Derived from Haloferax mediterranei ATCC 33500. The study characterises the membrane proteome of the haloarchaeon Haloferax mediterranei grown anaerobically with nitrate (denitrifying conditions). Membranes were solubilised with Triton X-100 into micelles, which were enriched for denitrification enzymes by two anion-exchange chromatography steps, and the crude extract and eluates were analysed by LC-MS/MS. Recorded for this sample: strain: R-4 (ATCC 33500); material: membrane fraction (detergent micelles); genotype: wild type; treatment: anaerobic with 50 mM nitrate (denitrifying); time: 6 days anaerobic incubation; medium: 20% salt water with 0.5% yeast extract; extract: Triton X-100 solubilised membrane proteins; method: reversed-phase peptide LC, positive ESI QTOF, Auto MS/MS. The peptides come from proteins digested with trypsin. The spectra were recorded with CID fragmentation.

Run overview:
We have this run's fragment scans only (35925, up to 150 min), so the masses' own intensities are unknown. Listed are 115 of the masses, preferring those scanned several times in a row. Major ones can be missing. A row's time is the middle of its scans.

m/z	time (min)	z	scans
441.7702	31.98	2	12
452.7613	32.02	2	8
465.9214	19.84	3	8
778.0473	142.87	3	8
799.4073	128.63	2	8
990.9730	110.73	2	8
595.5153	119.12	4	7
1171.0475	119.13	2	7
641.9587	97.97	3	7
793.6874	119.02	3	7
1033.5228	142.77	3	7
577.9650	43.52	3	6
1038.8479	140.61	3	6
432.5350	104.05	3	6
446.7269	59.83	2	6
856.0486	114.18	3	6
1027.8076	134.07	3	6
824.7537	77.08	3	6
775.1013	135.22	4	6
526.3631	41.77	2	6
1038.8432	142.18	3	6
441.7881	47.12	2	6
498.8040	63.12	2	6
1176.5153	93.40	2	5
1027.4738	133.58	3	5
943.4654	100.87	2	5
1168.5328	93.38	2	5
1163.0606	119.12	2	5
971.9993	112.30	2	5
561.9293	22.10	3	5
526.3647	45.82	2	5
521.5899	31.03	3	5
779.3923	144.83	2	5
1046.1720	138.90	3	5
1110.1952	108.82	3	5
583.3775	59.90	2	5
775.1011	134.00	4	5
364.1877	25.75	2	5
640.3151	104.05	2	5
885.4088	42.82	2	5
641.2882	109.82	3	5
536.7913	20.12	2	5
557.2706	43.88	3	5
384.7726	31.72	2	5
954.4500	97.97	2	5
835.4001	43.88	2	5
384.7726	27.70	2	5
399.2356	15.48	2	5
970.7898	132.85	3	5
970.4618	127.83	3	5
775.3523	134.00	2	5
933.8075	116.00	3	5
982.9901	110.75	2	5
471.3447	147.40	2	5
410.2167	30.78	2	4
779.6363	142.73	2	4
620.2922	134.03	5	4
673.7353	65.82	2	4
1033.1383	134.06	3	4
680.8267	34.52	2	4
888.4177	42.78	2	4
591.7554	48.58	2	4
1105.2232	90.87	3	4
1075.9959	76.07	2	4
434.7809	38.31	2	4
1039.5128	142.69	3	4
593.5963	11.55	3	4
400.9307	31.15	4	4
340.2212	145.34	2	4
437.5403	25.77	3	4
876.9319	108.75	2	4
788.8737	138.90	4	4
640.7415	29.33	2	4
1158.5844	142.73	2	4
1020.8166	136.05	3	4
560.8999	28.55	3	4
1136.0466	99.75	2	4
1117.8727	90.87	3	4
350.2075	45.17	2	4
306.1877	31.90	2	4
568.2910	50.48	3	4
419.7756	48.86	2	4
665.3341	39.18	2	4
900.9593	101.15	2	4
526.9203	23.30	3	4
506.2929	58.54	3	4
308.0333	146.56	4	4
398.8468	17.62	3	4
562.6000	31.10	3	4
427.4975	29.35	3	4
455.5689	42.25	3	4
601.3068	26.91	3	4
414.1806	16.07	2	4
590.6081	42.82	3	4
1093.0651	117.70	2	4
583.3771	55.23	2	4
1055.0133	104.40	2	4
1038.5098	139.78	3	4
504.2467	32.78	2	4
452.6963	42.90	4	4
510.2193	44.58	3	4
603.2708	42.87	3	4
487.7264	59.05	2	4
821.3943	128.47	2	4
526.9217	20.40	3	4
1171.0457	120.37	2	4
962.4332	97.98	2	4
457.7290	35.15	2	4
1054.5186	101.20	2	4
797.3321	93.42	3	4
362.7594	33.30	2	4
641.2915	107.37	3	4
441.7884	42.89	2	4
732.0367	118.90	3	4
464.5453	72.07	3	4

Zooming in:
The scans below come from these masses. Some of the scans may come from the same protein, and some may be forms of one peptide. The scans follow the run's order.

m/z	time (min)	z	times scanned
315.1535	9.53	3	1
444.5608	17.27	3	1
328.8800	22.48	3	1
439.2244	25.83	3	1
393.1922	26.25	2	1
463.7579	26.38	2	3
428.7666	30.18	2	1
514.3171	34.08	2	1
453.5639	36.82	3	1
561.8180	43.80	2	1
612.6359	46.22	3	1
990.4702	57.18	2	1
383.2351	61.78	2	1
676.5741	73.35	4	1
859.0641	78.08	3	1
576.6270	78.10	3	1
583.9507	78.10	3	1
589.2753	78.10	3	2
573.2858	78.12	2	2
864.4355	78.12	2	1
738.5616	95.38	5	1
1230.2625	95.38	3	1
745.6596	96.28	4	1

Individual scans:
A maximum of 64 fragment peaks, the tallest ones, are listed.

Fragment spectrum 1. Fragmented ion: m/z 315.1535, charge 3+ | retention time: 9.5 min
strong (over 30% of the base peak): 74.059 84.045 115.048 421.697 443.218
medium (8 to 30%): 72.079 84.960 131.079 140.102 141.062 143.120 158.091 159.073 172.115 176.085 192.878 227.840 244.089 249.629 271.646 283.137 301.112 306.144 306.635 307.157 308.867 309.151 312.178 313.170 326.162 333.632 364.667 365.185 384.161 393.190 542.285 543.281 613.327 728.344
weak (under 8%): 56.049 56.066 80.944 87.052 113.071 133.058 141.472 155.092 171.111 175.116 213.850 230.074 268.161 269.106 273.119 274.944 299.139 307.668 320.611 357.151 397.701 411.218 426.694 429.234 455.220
Interpretation: TGGDAVMHR 99%
Protein: Extracellular solute-binding protein (rbsB-2, I3R826)
What each peak is:
a1 74.059
y8^2+ 421.697
y3 443.218
y2 312.178
Imm-V 72.079
a2 131.079
y4 542.285
y6 728.344
y7^2+ 393.190
y1-NH3 158.091
p-H2O^3+ 309.151
y4^2+ 271.646
y5 613.327
internal GGDA 301.112
y1 175.116
internal MH 269.106
internal AV 171.111

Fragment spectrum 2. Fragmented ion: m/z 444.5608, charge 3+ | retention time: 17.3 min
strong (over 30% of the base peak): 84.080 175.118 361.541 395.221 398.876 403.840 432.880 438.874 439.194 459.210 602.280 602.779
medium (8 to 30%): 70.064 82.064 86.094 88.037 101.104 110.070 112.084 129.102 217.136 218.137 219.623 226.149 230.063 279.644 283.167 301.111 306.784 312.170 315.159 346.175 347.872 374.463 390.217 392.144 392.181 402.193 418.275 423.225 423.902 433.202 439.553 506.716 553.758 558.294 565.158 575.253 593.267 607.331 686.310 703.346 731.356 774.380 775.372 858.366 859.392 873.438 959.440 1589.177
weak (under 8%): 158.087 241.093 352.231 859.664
Interpretation: KPFTGGDAVM[+15.9949]HR 90%
Protein: Extracellular solute-binding protein (rbsB-2, I3R826)
What each peak is:
Imm-K-NH3 84.080
y3 459.210
y11^2+ isotope 602.779
y11^2+ 602.280
y1 175.118
p-NH3^3+ 438.874
y4^2+ 279.644
Imm-P 70.064
p-CH4SO^3+ 423.225
y9 959.440
internal GGDA 301.111
y5^2+ 315.159
internal PFT 346.175
b7 703.346
y11-H2O^2+ 593.267
b8 774.380
b9 873.438
y7-H2O^2+ 392.181
b7-NH3 686.310
y10^2+ 553.758
Imm-H 110.070

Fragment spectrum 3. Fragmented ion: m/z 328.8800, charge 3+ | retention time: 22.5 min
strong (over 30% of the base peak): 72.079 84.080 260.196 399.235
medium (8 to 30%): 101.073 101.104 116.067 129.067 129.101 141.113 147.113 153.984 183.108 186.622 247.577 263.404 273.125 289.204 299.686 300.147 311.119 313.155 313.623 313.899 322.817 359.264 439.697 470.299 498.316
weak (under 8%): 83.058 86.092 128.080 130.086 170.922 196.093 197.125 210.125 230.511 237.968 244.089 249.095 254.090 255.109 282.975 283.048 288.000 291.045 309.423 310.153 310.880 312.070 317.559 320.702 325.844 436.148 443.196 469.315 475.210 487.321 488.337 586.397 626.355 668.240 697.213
Interpretation: KQAAVQVLK 99%
Protein: Extracellular solute-binding protein (rbsB-2, I3R826)
What each peak is:
Imm-V 72.079
b4 399.235
Imm-K-NH3 84.080
y2 260.196
y4-NH3 470.299
y3 359.264
y1 147.113
y1-H2O 129.101
y4 487.321
y1-NH3 130.086
b6 626.355
y6-NH3^2+ 320.702
y4-H2O 469.315
y5 586.397

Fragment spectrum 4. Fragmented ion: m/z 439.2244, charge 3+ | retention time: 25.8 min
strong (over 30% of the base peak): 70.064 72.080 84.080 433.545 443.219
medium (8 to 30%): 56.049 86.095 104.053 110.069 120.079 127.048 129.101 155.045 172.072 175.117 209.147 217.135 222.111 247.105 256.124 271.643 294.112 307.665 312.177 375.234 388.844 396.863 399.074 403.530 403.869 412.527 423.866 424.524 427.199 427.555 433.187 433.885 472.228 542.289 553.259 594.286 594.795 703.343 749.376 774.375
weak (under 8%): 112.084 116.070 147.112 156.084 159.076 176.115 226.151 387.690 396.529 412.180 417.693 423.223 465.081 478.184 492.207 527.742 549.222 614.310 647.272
Against scan 2, this peptide measures about 16.01 Da lighter. Shared peaks include that scan's b7, b8 and y1. Moved by the same mass, divided by the ion's charge: scan 2's y4^2+ to 271.643, y11^2+ to 594.286.
Interpretation: KPFTGGDAVMHR 99%
Protein: Extracellular solute-binding protein (rbsB-2, I3R826)
What each peak is:
Imm-V 72.080
y3 443.219
Imm-K-NH3 84.080
Imm-P 70.064
p-NH3^3+ 433.545
b8 774.375
y1 175.117
y11^2+ 594.286
y2 312.177
y4 542.289
b7 703.343
Imm-M 104.053
y3^2+ 222.111
y9^2+ 472.228
Imm-F 120.079
Imm-H 110.069
y4^2+ 271.643
b8^2+ 387.690
b2 226.151
internal TG 159.076

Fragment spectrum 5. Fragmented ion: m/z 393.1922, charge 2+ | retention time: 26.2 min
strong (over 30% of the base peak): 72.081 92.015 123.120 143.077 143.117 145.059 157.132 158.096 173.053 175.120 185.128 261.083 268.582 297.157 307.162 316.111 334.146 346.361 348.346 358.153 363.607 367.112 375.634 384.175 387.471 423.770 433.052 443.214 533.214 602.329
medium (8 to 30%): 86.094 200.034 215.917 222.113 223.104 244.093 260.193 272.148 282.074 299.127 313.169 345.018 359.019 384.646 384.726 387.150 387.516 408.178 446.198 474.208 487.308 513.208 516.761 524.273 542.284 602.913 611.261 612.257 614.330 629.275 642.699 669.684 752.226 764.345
Relative to scan 1, this peptide measures about 158.07 Da lighter. Recurring here: scan 1's y1, y3 and y4.
Interpretation: GDAVMHR 95%
Protein: Extracellular solute-binding protein (rbsB-2, I3R826)
What each peak is:
y1 175.120
b2 173.053
y3 443.214
Imm-V 72.081
y5^2+ 307.162
a2 145.059
b3 244.093
b6 611.261
y4 542.284
y4-H2O 524.273
b5 474.208

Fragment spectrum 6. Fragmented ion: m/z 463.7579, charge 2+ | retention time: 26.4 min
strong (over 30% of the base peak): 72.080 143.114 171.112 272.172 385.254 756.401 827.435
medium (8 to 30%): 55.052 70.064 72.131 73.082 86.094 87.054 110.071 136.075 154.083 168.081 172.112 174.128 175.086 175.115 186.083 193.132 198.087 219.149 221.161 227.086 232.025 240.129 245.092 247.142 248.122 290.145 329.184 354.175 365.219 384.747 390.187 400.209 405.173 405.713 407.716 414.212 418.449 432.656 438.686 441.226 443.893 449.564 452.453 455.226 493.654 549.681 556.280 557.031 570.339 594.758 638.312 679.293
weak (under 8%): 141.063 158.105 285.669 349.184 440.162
Interpretation: VAGENAIPR 99%
Protein: Extracellular solute-binding protein (rbsB-2, I3R826)
What each peak is:
Imm-V 72.080
b2 171.112
y7 756.401
y8 827.435
y3 385.254
y2 272.172
y5 570.339
y8-NH3^2+ 405.713
Imm-N 87.054
Imm-V isotope 73.082
b7-NH3 638.312
Imm-L/I 86.094
y1 175.115
Imm-P 70.064
y5^2+ 285.669

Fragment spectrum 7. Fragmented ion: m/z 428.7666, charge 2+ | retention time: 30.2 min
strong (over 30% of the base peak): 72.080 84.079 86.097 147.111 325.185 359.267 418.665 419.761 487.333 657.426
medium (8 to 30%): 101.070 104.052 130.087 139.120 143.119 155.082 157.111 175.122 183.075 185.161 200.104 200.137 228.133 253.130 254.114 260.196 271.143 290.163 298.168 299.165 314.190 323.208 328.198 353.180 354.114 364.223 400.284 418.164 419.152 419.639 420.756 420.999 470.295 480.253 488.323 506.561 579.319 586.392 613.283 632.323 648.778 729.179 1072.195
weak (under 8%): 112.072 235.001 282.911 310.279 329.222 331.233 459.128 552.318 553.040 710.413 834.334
Against scan 3, this peptide measures about 128.10 Da lighter. Shared peaks include that scan's y1, y2, y3, y4 and y5. Moved by the same mass: that scan's b4 to 271.143 (b3 here).
Interpretation: QAAVQVLK 99%
Protein: Extracellular solute-binding protein (rbsB-2, I3R826)
What each peak is:
p-H2O^2+ 419.761
Imm-L/I 86.097
y3 359.267
Imm-V 72.080
y1 147.111
y4 487.333
Imm-K-NH3 84.079
y6 657.426
b5-H2O 480.253
b2 200.104
y5 586.392
b4-NH3 353.180
y4-NH3 470.295
b2-NH3 183.075
b3-H2O 253.130
a1 101.070
y1-NH3 130.087
b3 271.143
internal VQ 228.133
y2 260.196
b6-H2O 579.319
b3-NH3 254.114
y6^2+ 329.222
b7 710.413

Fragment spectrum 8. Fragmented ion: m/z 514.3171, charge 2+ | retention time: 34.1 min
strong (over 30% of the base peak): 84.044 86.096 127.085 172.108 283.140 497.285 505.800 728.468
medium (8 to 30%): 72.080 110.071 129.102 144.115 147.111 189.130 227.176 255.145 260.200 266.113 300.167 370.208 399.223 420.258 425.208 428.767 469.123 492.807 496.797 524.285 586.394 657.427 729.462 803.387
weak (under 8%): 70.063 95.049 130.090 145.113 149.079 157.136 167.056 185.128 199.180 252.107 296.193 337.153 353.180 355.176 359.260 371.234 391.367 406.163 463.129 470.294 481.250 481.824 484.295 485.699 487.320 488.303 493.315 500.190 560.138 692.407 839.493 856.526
Relative to scan 3, this peptide measures about 43.00 Da heavier. The peaks in common include scan 3's y1, y2, y3, y4 and y5.
Interpretation: K[+43.0058]QAAVQVLK 85%; or [+43.0058]-KQAAVQVLK 5%
The fragments leave the site open.
Protein: Extracellular solute-binding protein (rbsB-2, I3R826)
What each peak is (first sequence):
p-NH3^2+ 505.800
y7 728.468
b2-NH3 283.140
Imm-Q-NH3 84.044
Imm-L/I 86.096
b2 300.167
Imm-V 72.080
y1 147.111
y6 657.427
y5 586.394
y1-H2O 129.102
y8-NH3^2+ 420.258
y2 260.200
a1 144.115
internal QAAV 370.208
b5-NH3 524.285
y8^2+ 428.767
b4-NH3 425.208
y8-NH3 839.493
y4-NH3 470.294
y4 487.320
y8 856.526
y3 359.260

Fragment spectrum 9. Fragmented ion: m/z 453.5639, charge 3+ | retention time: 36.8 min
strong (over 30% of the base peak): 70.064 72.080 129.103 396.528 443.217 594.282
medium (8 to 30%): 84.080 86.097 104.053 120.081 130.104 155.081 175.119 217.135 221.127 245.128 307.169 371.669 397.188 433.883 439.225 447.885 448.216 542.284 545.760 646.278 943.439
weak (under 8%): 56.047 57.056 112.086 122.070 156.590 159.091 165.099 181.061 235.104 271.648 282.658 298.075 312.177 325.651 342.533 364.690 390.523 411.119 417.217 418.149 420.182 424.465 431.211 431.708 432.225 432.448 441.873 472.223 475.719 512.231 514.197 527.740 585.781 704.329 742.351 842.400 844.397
Relative to scan 4, the neutral mass is about 43.02 Da heavier. Shared peaks include scan 4's y1, y2, y3, y4, y4^2+, y9^2+ and y11^2+.
Interpretation: K[+43.0058]PFTGGDAVMHR 70%; or [+43.0058]-KPFTGGDAVMHR 15%
The fragments leave the site open.
Protein: Extracellular solute-binding protein (rbsB-2, I3R826)
What each peak is (first sequence):
Imm-P 70.064
y11^2+ 594.282
Imm-V 72.080
y3 443.217
p-NH3^3+ isotope 448.216
p-NH3^3+ 447.885
Imm-F 120.081
internal PF 245.128
y5^2+ 307.169
y4 542.284
internal PF-CO 217.135
y1 175.119
y10^2+ 545.760
Imm-M 104.053
y9 943.439
y4^2+ 271.648
y9^2+ 472.223
y8 842.400
y2^2+ 156.590
y2 312.177
Imm-R-NH3 112.086
y11-NH3^2+ 585.781

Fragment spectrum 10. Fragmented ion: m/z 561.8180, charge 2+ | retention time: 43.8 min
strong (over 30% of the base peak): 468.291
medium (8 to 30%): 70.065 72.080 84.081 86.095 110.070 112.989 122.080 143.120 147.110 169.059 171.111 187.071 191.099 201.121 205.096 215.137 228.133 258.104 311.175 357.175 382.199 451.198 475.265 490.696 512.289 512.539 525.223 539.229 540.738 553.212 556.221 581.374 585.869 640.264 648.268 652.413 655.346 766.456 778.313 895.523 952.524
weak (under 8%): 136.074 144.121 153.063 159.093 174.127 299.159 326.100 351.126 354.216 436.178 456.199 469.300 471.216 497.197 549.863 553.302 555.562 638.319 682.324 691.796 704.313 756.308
Relative to scan 6, the neutral mass is about 196.12 Da heavier. Shared peaks include scan 6's b2. Shifted by that mass: that scan's y2 to 468.291 (y4 here), y3 to 581.374 (y5 here), y5 to 766.456 (y7 here), y7 to 952.524 (y9 here).
Interpretation: VAGENAIPRPV 99%
Protein: Extracellular solute-binding protein (rbsB-2, I3R826)
What each peak is:
y4 468.291
Imm-V 72.080
y5 581.374
y7 766.456
b2 171.111
internal GE 187.071
y6 652.413
y9 952.524
a2 143.120
y10^2+ 512.289
b3 228.133
Imm-L/I 86.095
b7 655.346
b4 357.175
y2 215.137
internal GE-H2O 169.059
Imm-P 70.065
b6-NH3 525.223
p-NH3^2+ 553.302
y3-NH3 354.216
b5 471.216
b7-NH3 638.319

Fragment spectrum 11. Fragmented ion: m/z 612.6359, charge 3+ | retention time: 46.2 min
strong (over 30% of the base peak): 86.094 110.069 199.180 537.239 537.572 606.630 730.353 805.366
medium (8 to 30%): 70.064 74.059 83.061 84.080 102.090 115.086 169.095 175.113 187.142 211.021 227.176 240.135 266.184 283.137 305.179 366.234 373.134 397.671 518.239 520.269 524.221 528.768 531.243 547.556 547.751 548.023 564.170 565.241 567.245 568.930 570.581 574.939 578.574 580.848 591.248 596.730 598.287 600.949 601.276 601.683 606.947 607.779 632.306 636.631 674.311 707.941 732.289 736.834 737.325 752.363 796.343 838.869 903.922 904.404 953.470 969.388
Interpretation: unknown

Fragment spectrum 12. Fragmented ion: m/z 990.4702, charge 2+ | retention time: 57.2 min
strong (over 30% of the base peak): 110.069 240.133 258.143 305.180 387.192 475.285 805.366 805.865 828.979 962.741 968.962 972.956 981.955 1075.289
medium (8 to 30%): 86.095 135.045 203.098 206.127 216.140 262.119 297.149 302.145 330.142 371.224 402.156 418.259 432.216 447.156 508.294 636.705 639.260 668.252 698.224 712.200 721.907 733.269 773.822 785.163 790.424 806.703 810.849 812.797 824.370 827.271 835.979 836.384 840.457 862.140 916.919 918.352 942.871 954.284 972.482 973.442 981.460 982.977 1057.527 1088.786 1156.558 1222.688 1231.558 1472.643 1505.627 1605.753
Interpretation: [+43.0058]-TLIHGEDDEHSLDGITGK 35%; or something else 65%
Protein: Extracellular solute-binding protein (rbsB-2, I3R826), if the peptide is right
What each peak is:
p-NH3^2+ 981.955
y3 305.180
y5 475.285
b2-H2O 240.133
y15^2+ isotope 805.865
y15^2+ 805.366
Imm-H 110.069
b2 258.143
p-H2O^2+ 981.460
Imm-L/I 86.095
b3 371.224
y4 418.259
y8 790.424
b13 1505.627
b11^2+ 639.260
y14 1472.643
b4 508.294

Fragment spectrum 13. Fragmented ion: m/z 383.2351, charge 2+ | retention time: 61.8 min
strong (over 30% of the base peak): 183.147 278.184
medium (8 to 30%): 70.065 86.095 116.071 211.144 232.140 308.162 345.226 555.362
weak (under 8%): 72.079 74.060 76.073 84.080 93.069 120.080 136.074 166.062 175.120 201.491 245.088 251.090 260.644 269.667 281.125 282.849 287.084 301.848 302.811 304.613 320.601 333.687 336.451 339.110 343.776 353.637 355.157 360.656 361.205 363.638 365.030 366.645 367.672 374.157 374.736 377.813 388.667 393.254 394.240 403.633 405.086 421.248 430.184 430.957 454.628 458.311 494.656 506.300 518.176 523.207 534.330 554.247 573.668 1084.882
Interpretation: [-17.0265]-QVPIIGR 95%
Protein: Extracellular solute-binding protein (rbsB-2, I3R826)
What each peak is:
y5^2+ 278.184
y2 232.140
y3 345.226
Imm-P 70.065
internal PI 211.144
b3 308.162
y5 555.362
Imm-L/I 86.095
Imm-V 72.079
b4 421.248
a4 393.254
b5 534.330
y5-NH3^2+ 269.667
y1 175.120
y4 458.311

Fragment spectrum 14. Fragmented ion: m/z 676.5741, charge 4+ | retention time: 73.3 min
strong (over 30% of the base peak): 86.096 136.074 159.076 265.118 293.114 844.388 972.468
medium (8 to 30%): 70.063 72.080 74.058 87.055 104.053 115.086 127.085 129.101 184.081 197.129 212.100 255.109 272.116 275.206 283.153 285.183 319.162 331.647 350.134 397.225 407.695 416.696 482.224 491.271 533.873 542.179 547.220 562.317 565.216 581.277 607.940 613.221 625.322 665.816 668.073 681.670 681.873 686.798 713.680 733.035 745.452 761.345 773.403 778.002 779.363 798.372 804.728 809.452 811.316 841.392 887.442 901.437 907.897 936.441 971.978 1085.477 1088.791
Interpretation: YEGTGGPVAALGGWHMTMNPNATDKK 90%
Protein: Extracellular solute-binding protein (rbsB-2, I3R826)
What each peak is:
Imm-Y 136.074
a2 265.118
y15^2+ 844.388
b2 293.114
internal GT 159.076
Imm-L/I 86.096
b8 761.345
y17^2+ 936.441
y20^3+ 713.680
b3 350.134
Imm-P 70.063
y18^2+ 971.978
Imm-V 72.080
y1-H2O 129.101
internal PV 197.129
y2 275.206
y7 773.403
internal NP 212.100
Imm-N 87.055
b6 565.216
Imm-M 104.053
y4 491.271
y5 562.317
b6-H2O 547.220
y8 887.442

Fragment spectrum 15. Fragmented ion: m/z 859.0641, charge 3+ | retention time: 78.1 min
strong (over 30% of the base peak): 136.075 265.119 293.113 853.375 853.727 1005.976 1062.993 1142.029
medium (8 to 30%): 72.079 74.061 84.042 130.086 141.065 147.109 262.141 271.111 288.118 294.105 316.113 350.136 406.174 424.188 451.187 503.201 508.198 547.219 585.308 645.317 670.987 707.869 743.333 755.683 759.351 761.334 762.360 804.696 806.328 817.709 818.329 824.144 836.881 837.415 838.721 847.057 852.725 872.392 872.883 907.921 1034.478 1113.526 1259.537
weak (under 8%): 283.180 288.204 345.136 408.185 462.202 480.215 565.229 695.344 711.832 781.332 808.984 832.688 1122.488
Against scan 14, this peptide measures about 128.10 Da lighter. The peaks in common include scan 14's b2, b3, b6 and b8. Moved by the same mass, divided by the ion's charge: scan 14's y7 to 645.317 (y6 here), y8 to 759.351 (y7 here), y17^2+ to 872.392 (y16^2+ here), y18^2+ to 907.921 (y17^2+ here).
Interpretation: YEGTGGPVAALGGWHMTMNPNATDK 99%
Protein: Extracellular solute-binding protein (rbsB-2, I3R826)
What each peak is:
a2 265.119
Imm-Y 136.075
b2 293.113
y23^2+ 1142.029
y21^2+ 1062.993
y19^2+ 1005.976
p-NH3^3+ 853.375
b3 350.136
y17^2+ 907.921
b6-H2O 547.219
y16^2+ 872.392
y1^2+ 74.061
y6 645.317
b4 451.187
y22^2+ 1113.526
Imm-V 72.079
b5 508.198
y7 759.351
y15^2+ 836.881
y2 262.141
b8-H2O 743.333
b8 761.334
y20^2+ 1034.478
y1-NH3 130.086
y11 1259.537
internal EGT 288.118
b6 565.229
y10 1122.488
internal EGTG 345.136

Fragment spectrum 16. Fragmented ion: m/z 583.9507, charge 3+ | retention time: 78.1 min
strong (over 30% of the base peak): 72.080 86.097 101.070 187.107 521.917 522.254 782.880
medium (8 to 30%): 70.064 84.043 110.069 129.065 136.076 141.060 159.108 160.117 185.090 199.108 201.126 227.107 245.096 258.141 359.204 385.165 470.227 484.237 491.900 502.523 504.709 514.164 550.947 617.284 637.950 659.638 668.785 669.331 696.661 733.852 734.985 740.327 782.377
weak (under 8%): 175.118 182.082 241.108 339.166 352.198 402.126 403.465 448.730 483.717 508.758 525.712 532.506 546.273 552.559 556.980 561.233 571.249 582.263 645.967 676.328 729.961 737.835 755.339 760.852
Interpretation: VSPEAVLQWTEEPSR with a sodium ion in place of a proton (+21.982 Da); the site is not settled 90%
Protein: Extracellular solute-binding protein (rbsB-2, I3R826)
What each peak is:
y13^3+ isotope 522.254
y13^3+ 521.917
Imm-V 72.080
Imm-L/I 86.097
Imm-Q 101.070
b2 187.107
y13^2+ isotope 782.880
Imm-P 70.064
y13^2+ 782.377
y11^2+ 669.331
y12^2+ 733.852
y6 740.327
b5 484.237
Imm-E-H2O 84.043
y4-H2O 470.227
y3 359.204
y1 175.118

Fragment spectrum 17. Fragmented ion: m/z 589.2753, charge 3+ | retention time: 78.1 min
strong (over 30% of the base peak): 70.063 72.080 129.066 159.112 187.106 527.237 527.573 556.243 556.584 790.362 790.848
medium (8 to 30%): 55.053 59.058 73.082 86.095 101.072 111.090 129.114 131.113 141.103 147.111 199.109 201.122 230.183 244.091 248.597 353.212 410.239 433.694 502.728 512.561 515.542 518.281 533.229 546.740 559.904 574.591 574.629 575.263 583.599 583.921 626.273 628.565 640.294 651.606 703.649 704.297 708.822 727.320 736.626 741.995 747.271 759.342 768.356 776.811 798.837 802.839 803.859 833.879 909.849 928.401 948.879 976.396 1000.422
Interpretation: none found

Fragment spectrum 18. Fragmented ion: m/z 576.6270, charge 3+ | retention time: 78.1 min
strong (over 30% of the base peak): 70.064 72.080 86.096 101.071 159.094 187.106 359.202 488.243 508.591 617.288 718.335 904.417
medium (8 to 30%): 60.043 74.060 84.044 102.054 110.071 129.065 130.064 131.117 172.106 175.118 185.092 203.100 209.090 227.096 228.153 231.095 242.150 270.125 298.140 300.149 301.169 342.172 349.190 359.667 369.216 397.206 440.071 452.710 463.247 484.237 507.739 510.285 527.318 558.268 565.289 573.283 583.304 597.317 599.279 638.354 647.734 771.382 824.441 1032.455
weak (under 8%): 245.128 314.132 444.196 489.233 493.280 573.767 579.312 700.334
Compared with scan 16, the neutral mass is about 21.97 Da lighter. The peaks in common include that scan's b2, b5, y1 and y3. Moved by the same mass, divided by the ion's charge: scan 16's y13^2+ to 771.382.
Interpretation: VSPEAVLQWTEEPSR 99%
Protein: Extracellular solute-binding protein (rbsB-2, I3R826)
What each peak is:
Imm-W 159.094
y5 617.288
Imm-L/I 86.096
y6 718.335
Imm-Q 101.071
b2 187.106
y7 904.417
y3 359.202
Imm-V 72.080
y4 488.243
Imm-P 70.064
internal PEAV 397.206
b6 583.304
internal PEA 298.140
b5 484.237
y7^2+ 452.710
Imm-E 102.054
y6^2+ 359.667
internal LQ 242.150
y8-H2O^2+ 507.739
Imm-E-H2O 84.044
y13^2+ 771.382
y1 175.118
b8 824.441
Imm-T 74.060
internal TE-CO 203.100
internal SP 185.092
y8 1032.455
Imm-S 60.043
y9^2+ 573.283
internal TE 231.095
b6-H2O 565.289
y5-H2O 599.279
y3-NH3 342.172
y2-NH3 245.128
internal SPE 314.132
y6-H2O 700.334
y7-NH3^2+ 444.196

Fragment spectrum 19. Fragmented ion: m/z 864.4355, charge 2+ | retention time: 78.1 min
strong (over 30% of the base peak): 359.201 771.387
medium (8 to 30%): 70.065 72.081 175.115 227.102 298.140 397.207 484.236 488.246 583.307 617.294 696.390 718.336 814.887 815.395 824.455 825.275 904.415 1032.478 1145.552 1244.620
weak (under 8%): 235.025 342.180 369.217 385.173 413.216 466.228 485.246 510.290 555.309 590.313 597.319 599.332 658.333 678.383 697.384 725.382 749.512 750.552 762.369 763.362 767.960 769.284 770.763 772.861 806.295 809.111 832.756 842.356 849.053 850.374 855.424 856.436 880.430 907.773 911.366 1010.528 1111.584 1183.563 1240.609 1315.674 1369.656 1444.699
Same neutral mass as scan 18, in a different charge state and at about the same time. Recurring here: that scan's b8, y3, y4, y5, y6, y7, y8 and y13^2+.
Interpretation: VSPEAVLQWTEEPSR 99%
Protein: Extracellular solute-binding protein (rbsB-2, I3R826)
What each peak is:
y13^2+ 771.387
y3 359.201
b5 484.236
y7 904.415
internal PEA 298.140
y8 1032.478
y9 1145.552
b6 583.307
b7 696.390
y4 488.246
y6 718.336
internal PEAV 397.207
y14^2+ isotope 815.395
y5 617.294
internal PE 227.102
b8 824.455
Imm-P 70.065
y14^2+ 814.887
Imm-V 72.081
y10 1244.620
b9 1010.528
internal SPEA 385.173
y13-H2O^2+ 762.369
y11 1315.674
p-H2O^2+ 855.424
b10 1111.584
a6 555.309
y11^2+ 658.333
internal PEAVL 510.290
y3-NH3 342.180
b11 1240.609
y12 1444.699
b12 1369.656
b5-H2O 466.228
b7-H2O 678.383

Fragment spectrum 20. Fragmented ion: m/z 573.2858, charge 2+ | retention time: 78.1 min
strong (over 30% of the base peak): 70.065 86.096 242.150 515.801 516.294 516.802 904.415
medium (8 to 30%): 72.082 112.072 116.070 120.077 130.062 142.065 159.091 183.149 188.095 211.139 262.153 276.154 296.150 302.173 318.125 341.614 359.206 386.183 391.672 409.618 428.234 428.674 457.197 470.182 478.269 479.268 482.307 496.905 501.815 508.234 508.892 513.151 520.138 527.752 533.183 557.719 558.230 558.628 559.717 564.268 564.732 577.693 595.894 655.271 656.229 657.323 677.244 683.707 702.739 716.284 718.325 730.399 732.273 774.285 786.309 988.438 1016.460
Against scan 19, the neutral mass is about 582.30 Da lighter. Recurring here: that scan's y3, y6 and y7. Shifted by that mass: scan 19's b8 to 242.150 (b2 here), b9 to 428.234 (b3 here).
Interpretation: LQWTEEPSR 85%; or something else 15%
Protein: Extracellular solute-binding protein (rbsB-2, I3R826)
What each peak is:
b2 242.150
Imm-L/I 86.096
y7 904.415
Imm-P 70.065
y6 718.325
internal TEEP 457.197
p-H2O^2+ 564.268
b3 428.234
y3 359.206
y2 262.153
y8-NH3^2+ 508.234
Imm-W 159.091

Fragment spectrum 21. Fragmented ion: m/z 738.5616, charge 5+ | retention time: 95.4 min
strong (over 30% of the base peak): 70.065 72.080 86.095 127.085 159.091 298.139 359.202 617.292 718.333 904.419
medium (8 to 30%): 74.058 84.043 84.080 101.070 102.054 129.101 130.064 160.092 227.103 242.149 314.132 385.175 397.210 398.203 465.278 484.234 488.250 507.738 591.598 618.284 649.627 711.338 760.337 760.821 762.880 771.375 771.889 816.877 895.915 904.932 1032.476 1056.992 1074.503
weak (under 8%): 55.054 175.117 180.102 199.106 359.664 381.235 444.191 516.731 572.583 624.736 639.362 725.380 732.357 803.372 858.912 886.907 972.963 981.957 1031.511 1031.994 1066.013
Interpretation: TLIHGEDDEHSLDGITGK[+43.0058]VSPEAVLQWTEEPSR 40%; or something else 60%
Protein: Extracellular solute-binding protein (rbsB-2, I3R826), if the peptide is right
What each peak is:
Imm-L/I 86.095
Imm-V 72.080
Imm-W 159.091
y7 904.419
y3 359.202
internal PEA 298.139
y6 718.333
Imm-P 70.065
y5 617.292
internal PE 227.103
Imm-E-H2O 84.043
y4 488.250
internal SPE 314.132
b14^2+ 760.337
Imm-Q 101.070
Imm-W isotope 160.092
y8-H2O^2+ 507.738
y13-NH3^2+ 762.880
b20^2+ 1074.503
b17^2+ 895.915
b4 465.278
y8 1032.476
Imm-T 74.058
y13^2+ 771.375
b15^2+ 816.877
internal LQ 242.149
Imm-E 102.054
b20-NH3^2+ 1066.013
b18-NH3^2+ 972.963
y1 175.117
y7-NH3^2+ 444.191
b17-H2O^2+ 886.907
internal PE-CO 199.106
y8^2+ 516.731

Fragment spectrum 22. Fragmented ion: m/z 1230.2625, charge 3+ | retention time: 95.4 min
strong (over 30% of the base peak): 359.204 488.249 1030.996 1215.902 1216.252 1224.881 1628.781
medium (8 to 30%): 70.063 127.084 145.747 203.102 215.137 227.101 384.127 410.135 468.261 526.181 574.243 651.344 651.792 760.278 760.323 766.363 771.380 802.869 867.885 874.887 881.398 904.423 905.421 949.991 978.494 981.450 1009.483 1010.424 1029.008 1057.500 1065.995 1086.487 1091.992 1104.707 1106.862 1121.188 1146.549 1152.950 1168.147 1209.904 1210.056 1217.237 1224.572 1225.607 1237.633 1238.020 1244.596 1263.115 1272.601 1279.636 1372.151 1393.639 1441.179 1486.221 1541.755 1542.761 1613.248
Compared with scan 18, this peptide measures about 1960.91 Da heavier. The peaks in common include that scan's y3, y4, y7 and y13^2+.
Interpretation: TLIHGEDDEHSLDGITGK[+43.0058]VSPEAVLQWTEEPSR 80%; or something else 20%
Protein: Extracellular solute-binding protein (rbsB-2, I3R826), if the peptide is right
What each peak is:
y3 359.204
b19^2+ 1030.996
y14 1628.781
y4 488.249
p-NH3^3+ 1224.572
y13 isotope 1542.761
b18^2+ 981.450
y7 isotope 905.421
b14^2+ 760.323
b27^2+ 1486.221
Imm-P 70.063
y7 904.423
y13^2+ 771.380
b2 215.137
y16^2+ 949.991
y30^3+ 1121.188
b20-NH3^2+ 1065.995
y13 1541.755
b8 881.398
b10^2+ 574.243
b9 1010.424
y17^2+ 978.494
y23-NH3^2+ 1263.115
b24^2+ 1272.601
y18^2+ 1029.008
b6 651.344
b7 766.363

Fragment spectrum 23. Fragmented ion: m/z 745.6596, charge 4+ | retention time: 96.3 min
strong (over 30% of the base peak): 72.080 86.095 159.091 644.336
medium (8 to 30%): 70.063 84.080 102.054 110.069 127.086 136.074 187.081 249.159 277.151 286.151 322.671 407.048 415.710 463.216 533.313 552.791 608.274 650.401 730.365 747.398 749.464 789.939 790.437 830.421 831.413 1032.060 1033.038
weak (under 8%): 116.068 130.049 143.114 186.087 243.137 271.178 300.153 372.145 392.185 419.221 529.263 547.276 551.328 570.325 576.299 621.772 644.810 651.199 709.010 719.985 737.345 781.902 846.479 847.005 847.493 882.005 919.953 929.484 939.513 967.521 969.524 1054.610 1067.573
Interpretation: YLDALK[+43.0058]VAGENAIPRPVTVVWPQQSGK 90%
Protein: Extracellular solute-binding protein (rbsB-2, I3R826)
What each peak is:
Imm-V 72.080
Imm-W 159.091
y6 644.336
Imm-L/I 86.095
Imm-Y 136.074
y6^2+ 322.671
y7^2+ 415.710
a2 249.159
Imm-E 102.054
Imm-K-NH3 84.080
Imm-P 70.063
y7 830.421
internal PRPVTV 650.401
y14^2+ 789.939
b4 463.216
b6 747.398
b2 277.151
b6-NH3 730.365
y19^2+ 1032.060
y16^2+ 882.005
internal NA 186.087
y4 419.221
internal PRPVT 551.328
y5 547.276
y20^2+ 1067.573
b5 576.299
b7 846.479
internal LDA 300.153
b18-H2O^2+ 967.521
internal K[+43.0058]V 271.178
b3 392.185
y26^3+ 939.513
y5-H2O 529.263
y8 929.484

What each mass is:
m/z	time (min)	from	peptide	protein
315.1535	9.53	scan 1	TGGDAVMHR	rbsB-2
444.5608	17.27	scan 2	KPFTGGDAVM[+15.9949]HR	rbsB-2
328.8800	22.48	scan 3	KQAAVQVLK	rbsB-2
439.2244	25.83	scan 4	KPFTGGDAVMHR	rbsB-2
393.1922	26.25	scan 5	GDAVMHR	rbsB-2
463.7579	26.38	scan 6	VAGENAIPR	rbsB-2
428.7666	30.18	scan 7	QAAVQVLK	rbsB-2
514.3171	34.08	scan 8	K[+43.0058]QAAVQVLK (site uncertain)	rbsB-2
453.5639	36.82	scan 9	K[+43.0058]PFTGGDAVMHR (site uncertain)	rbsB-2
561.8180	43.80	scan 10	VAGENAIPRPV	rbsB-2
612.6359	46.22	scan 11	unassigned	-
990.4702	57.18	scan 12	[+43.0058]-TLIHGEDDEHSLDGITGK (only a guess)	rbsB-2, if the peptide is right
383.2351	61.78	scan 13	[-17.0265]-QVPIIGR	rbsB-2
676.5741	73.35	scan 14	YEGTGGPVAALGGWHMTMNPNATDKK	rbsB-2
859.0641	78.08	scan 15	YEGTGGPVAALGGWHMTMNPNATDK	rbsB-2
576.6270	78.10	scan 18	VSPEAVLQWTEEPSR	rbsB-2
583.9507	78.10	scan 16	VSPEAVLQWTEEPSR with a sodium ion in place of a proton (+21.982 Da) (unlocalised)	rbsB-2
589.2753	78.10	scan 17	unassigned	-
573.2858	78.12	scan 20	LQWTEEPSR	rbsB-2
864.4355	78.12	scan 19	VSPEAVLQWTEEPSR	rbsB-2
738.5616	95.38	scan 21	TLIHGEDDEHSLDGITGK[+43.0058]VSPEAVLQWTEEPSR (only a guess)	rbsB-2, if the peptide is right
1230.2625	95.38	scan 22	TLIHGEDDEHSLDGITGK[+43.0058]VSPEAVLQWTEEPSR (uncertain)	rbsB-2, if the peptide is right
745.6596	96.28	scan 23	YLDALK[+43.0058]VAGENAIPRPVTVVWPQQSGK	rbsB-2

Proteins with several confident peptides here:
- Scans 1, 2, 3, 4, 5, 6, 7, 8, 9, 10, 13, 14, 15, 16, 18, 19, 20 and 23: 13 peptides of Extracellular solute-binding protein (rbsB-2, I3R826). These scans cover residues 311-337, 379-413 and 445-478 of its 511 residues. Scans 12, 21 and 22 may belong here too.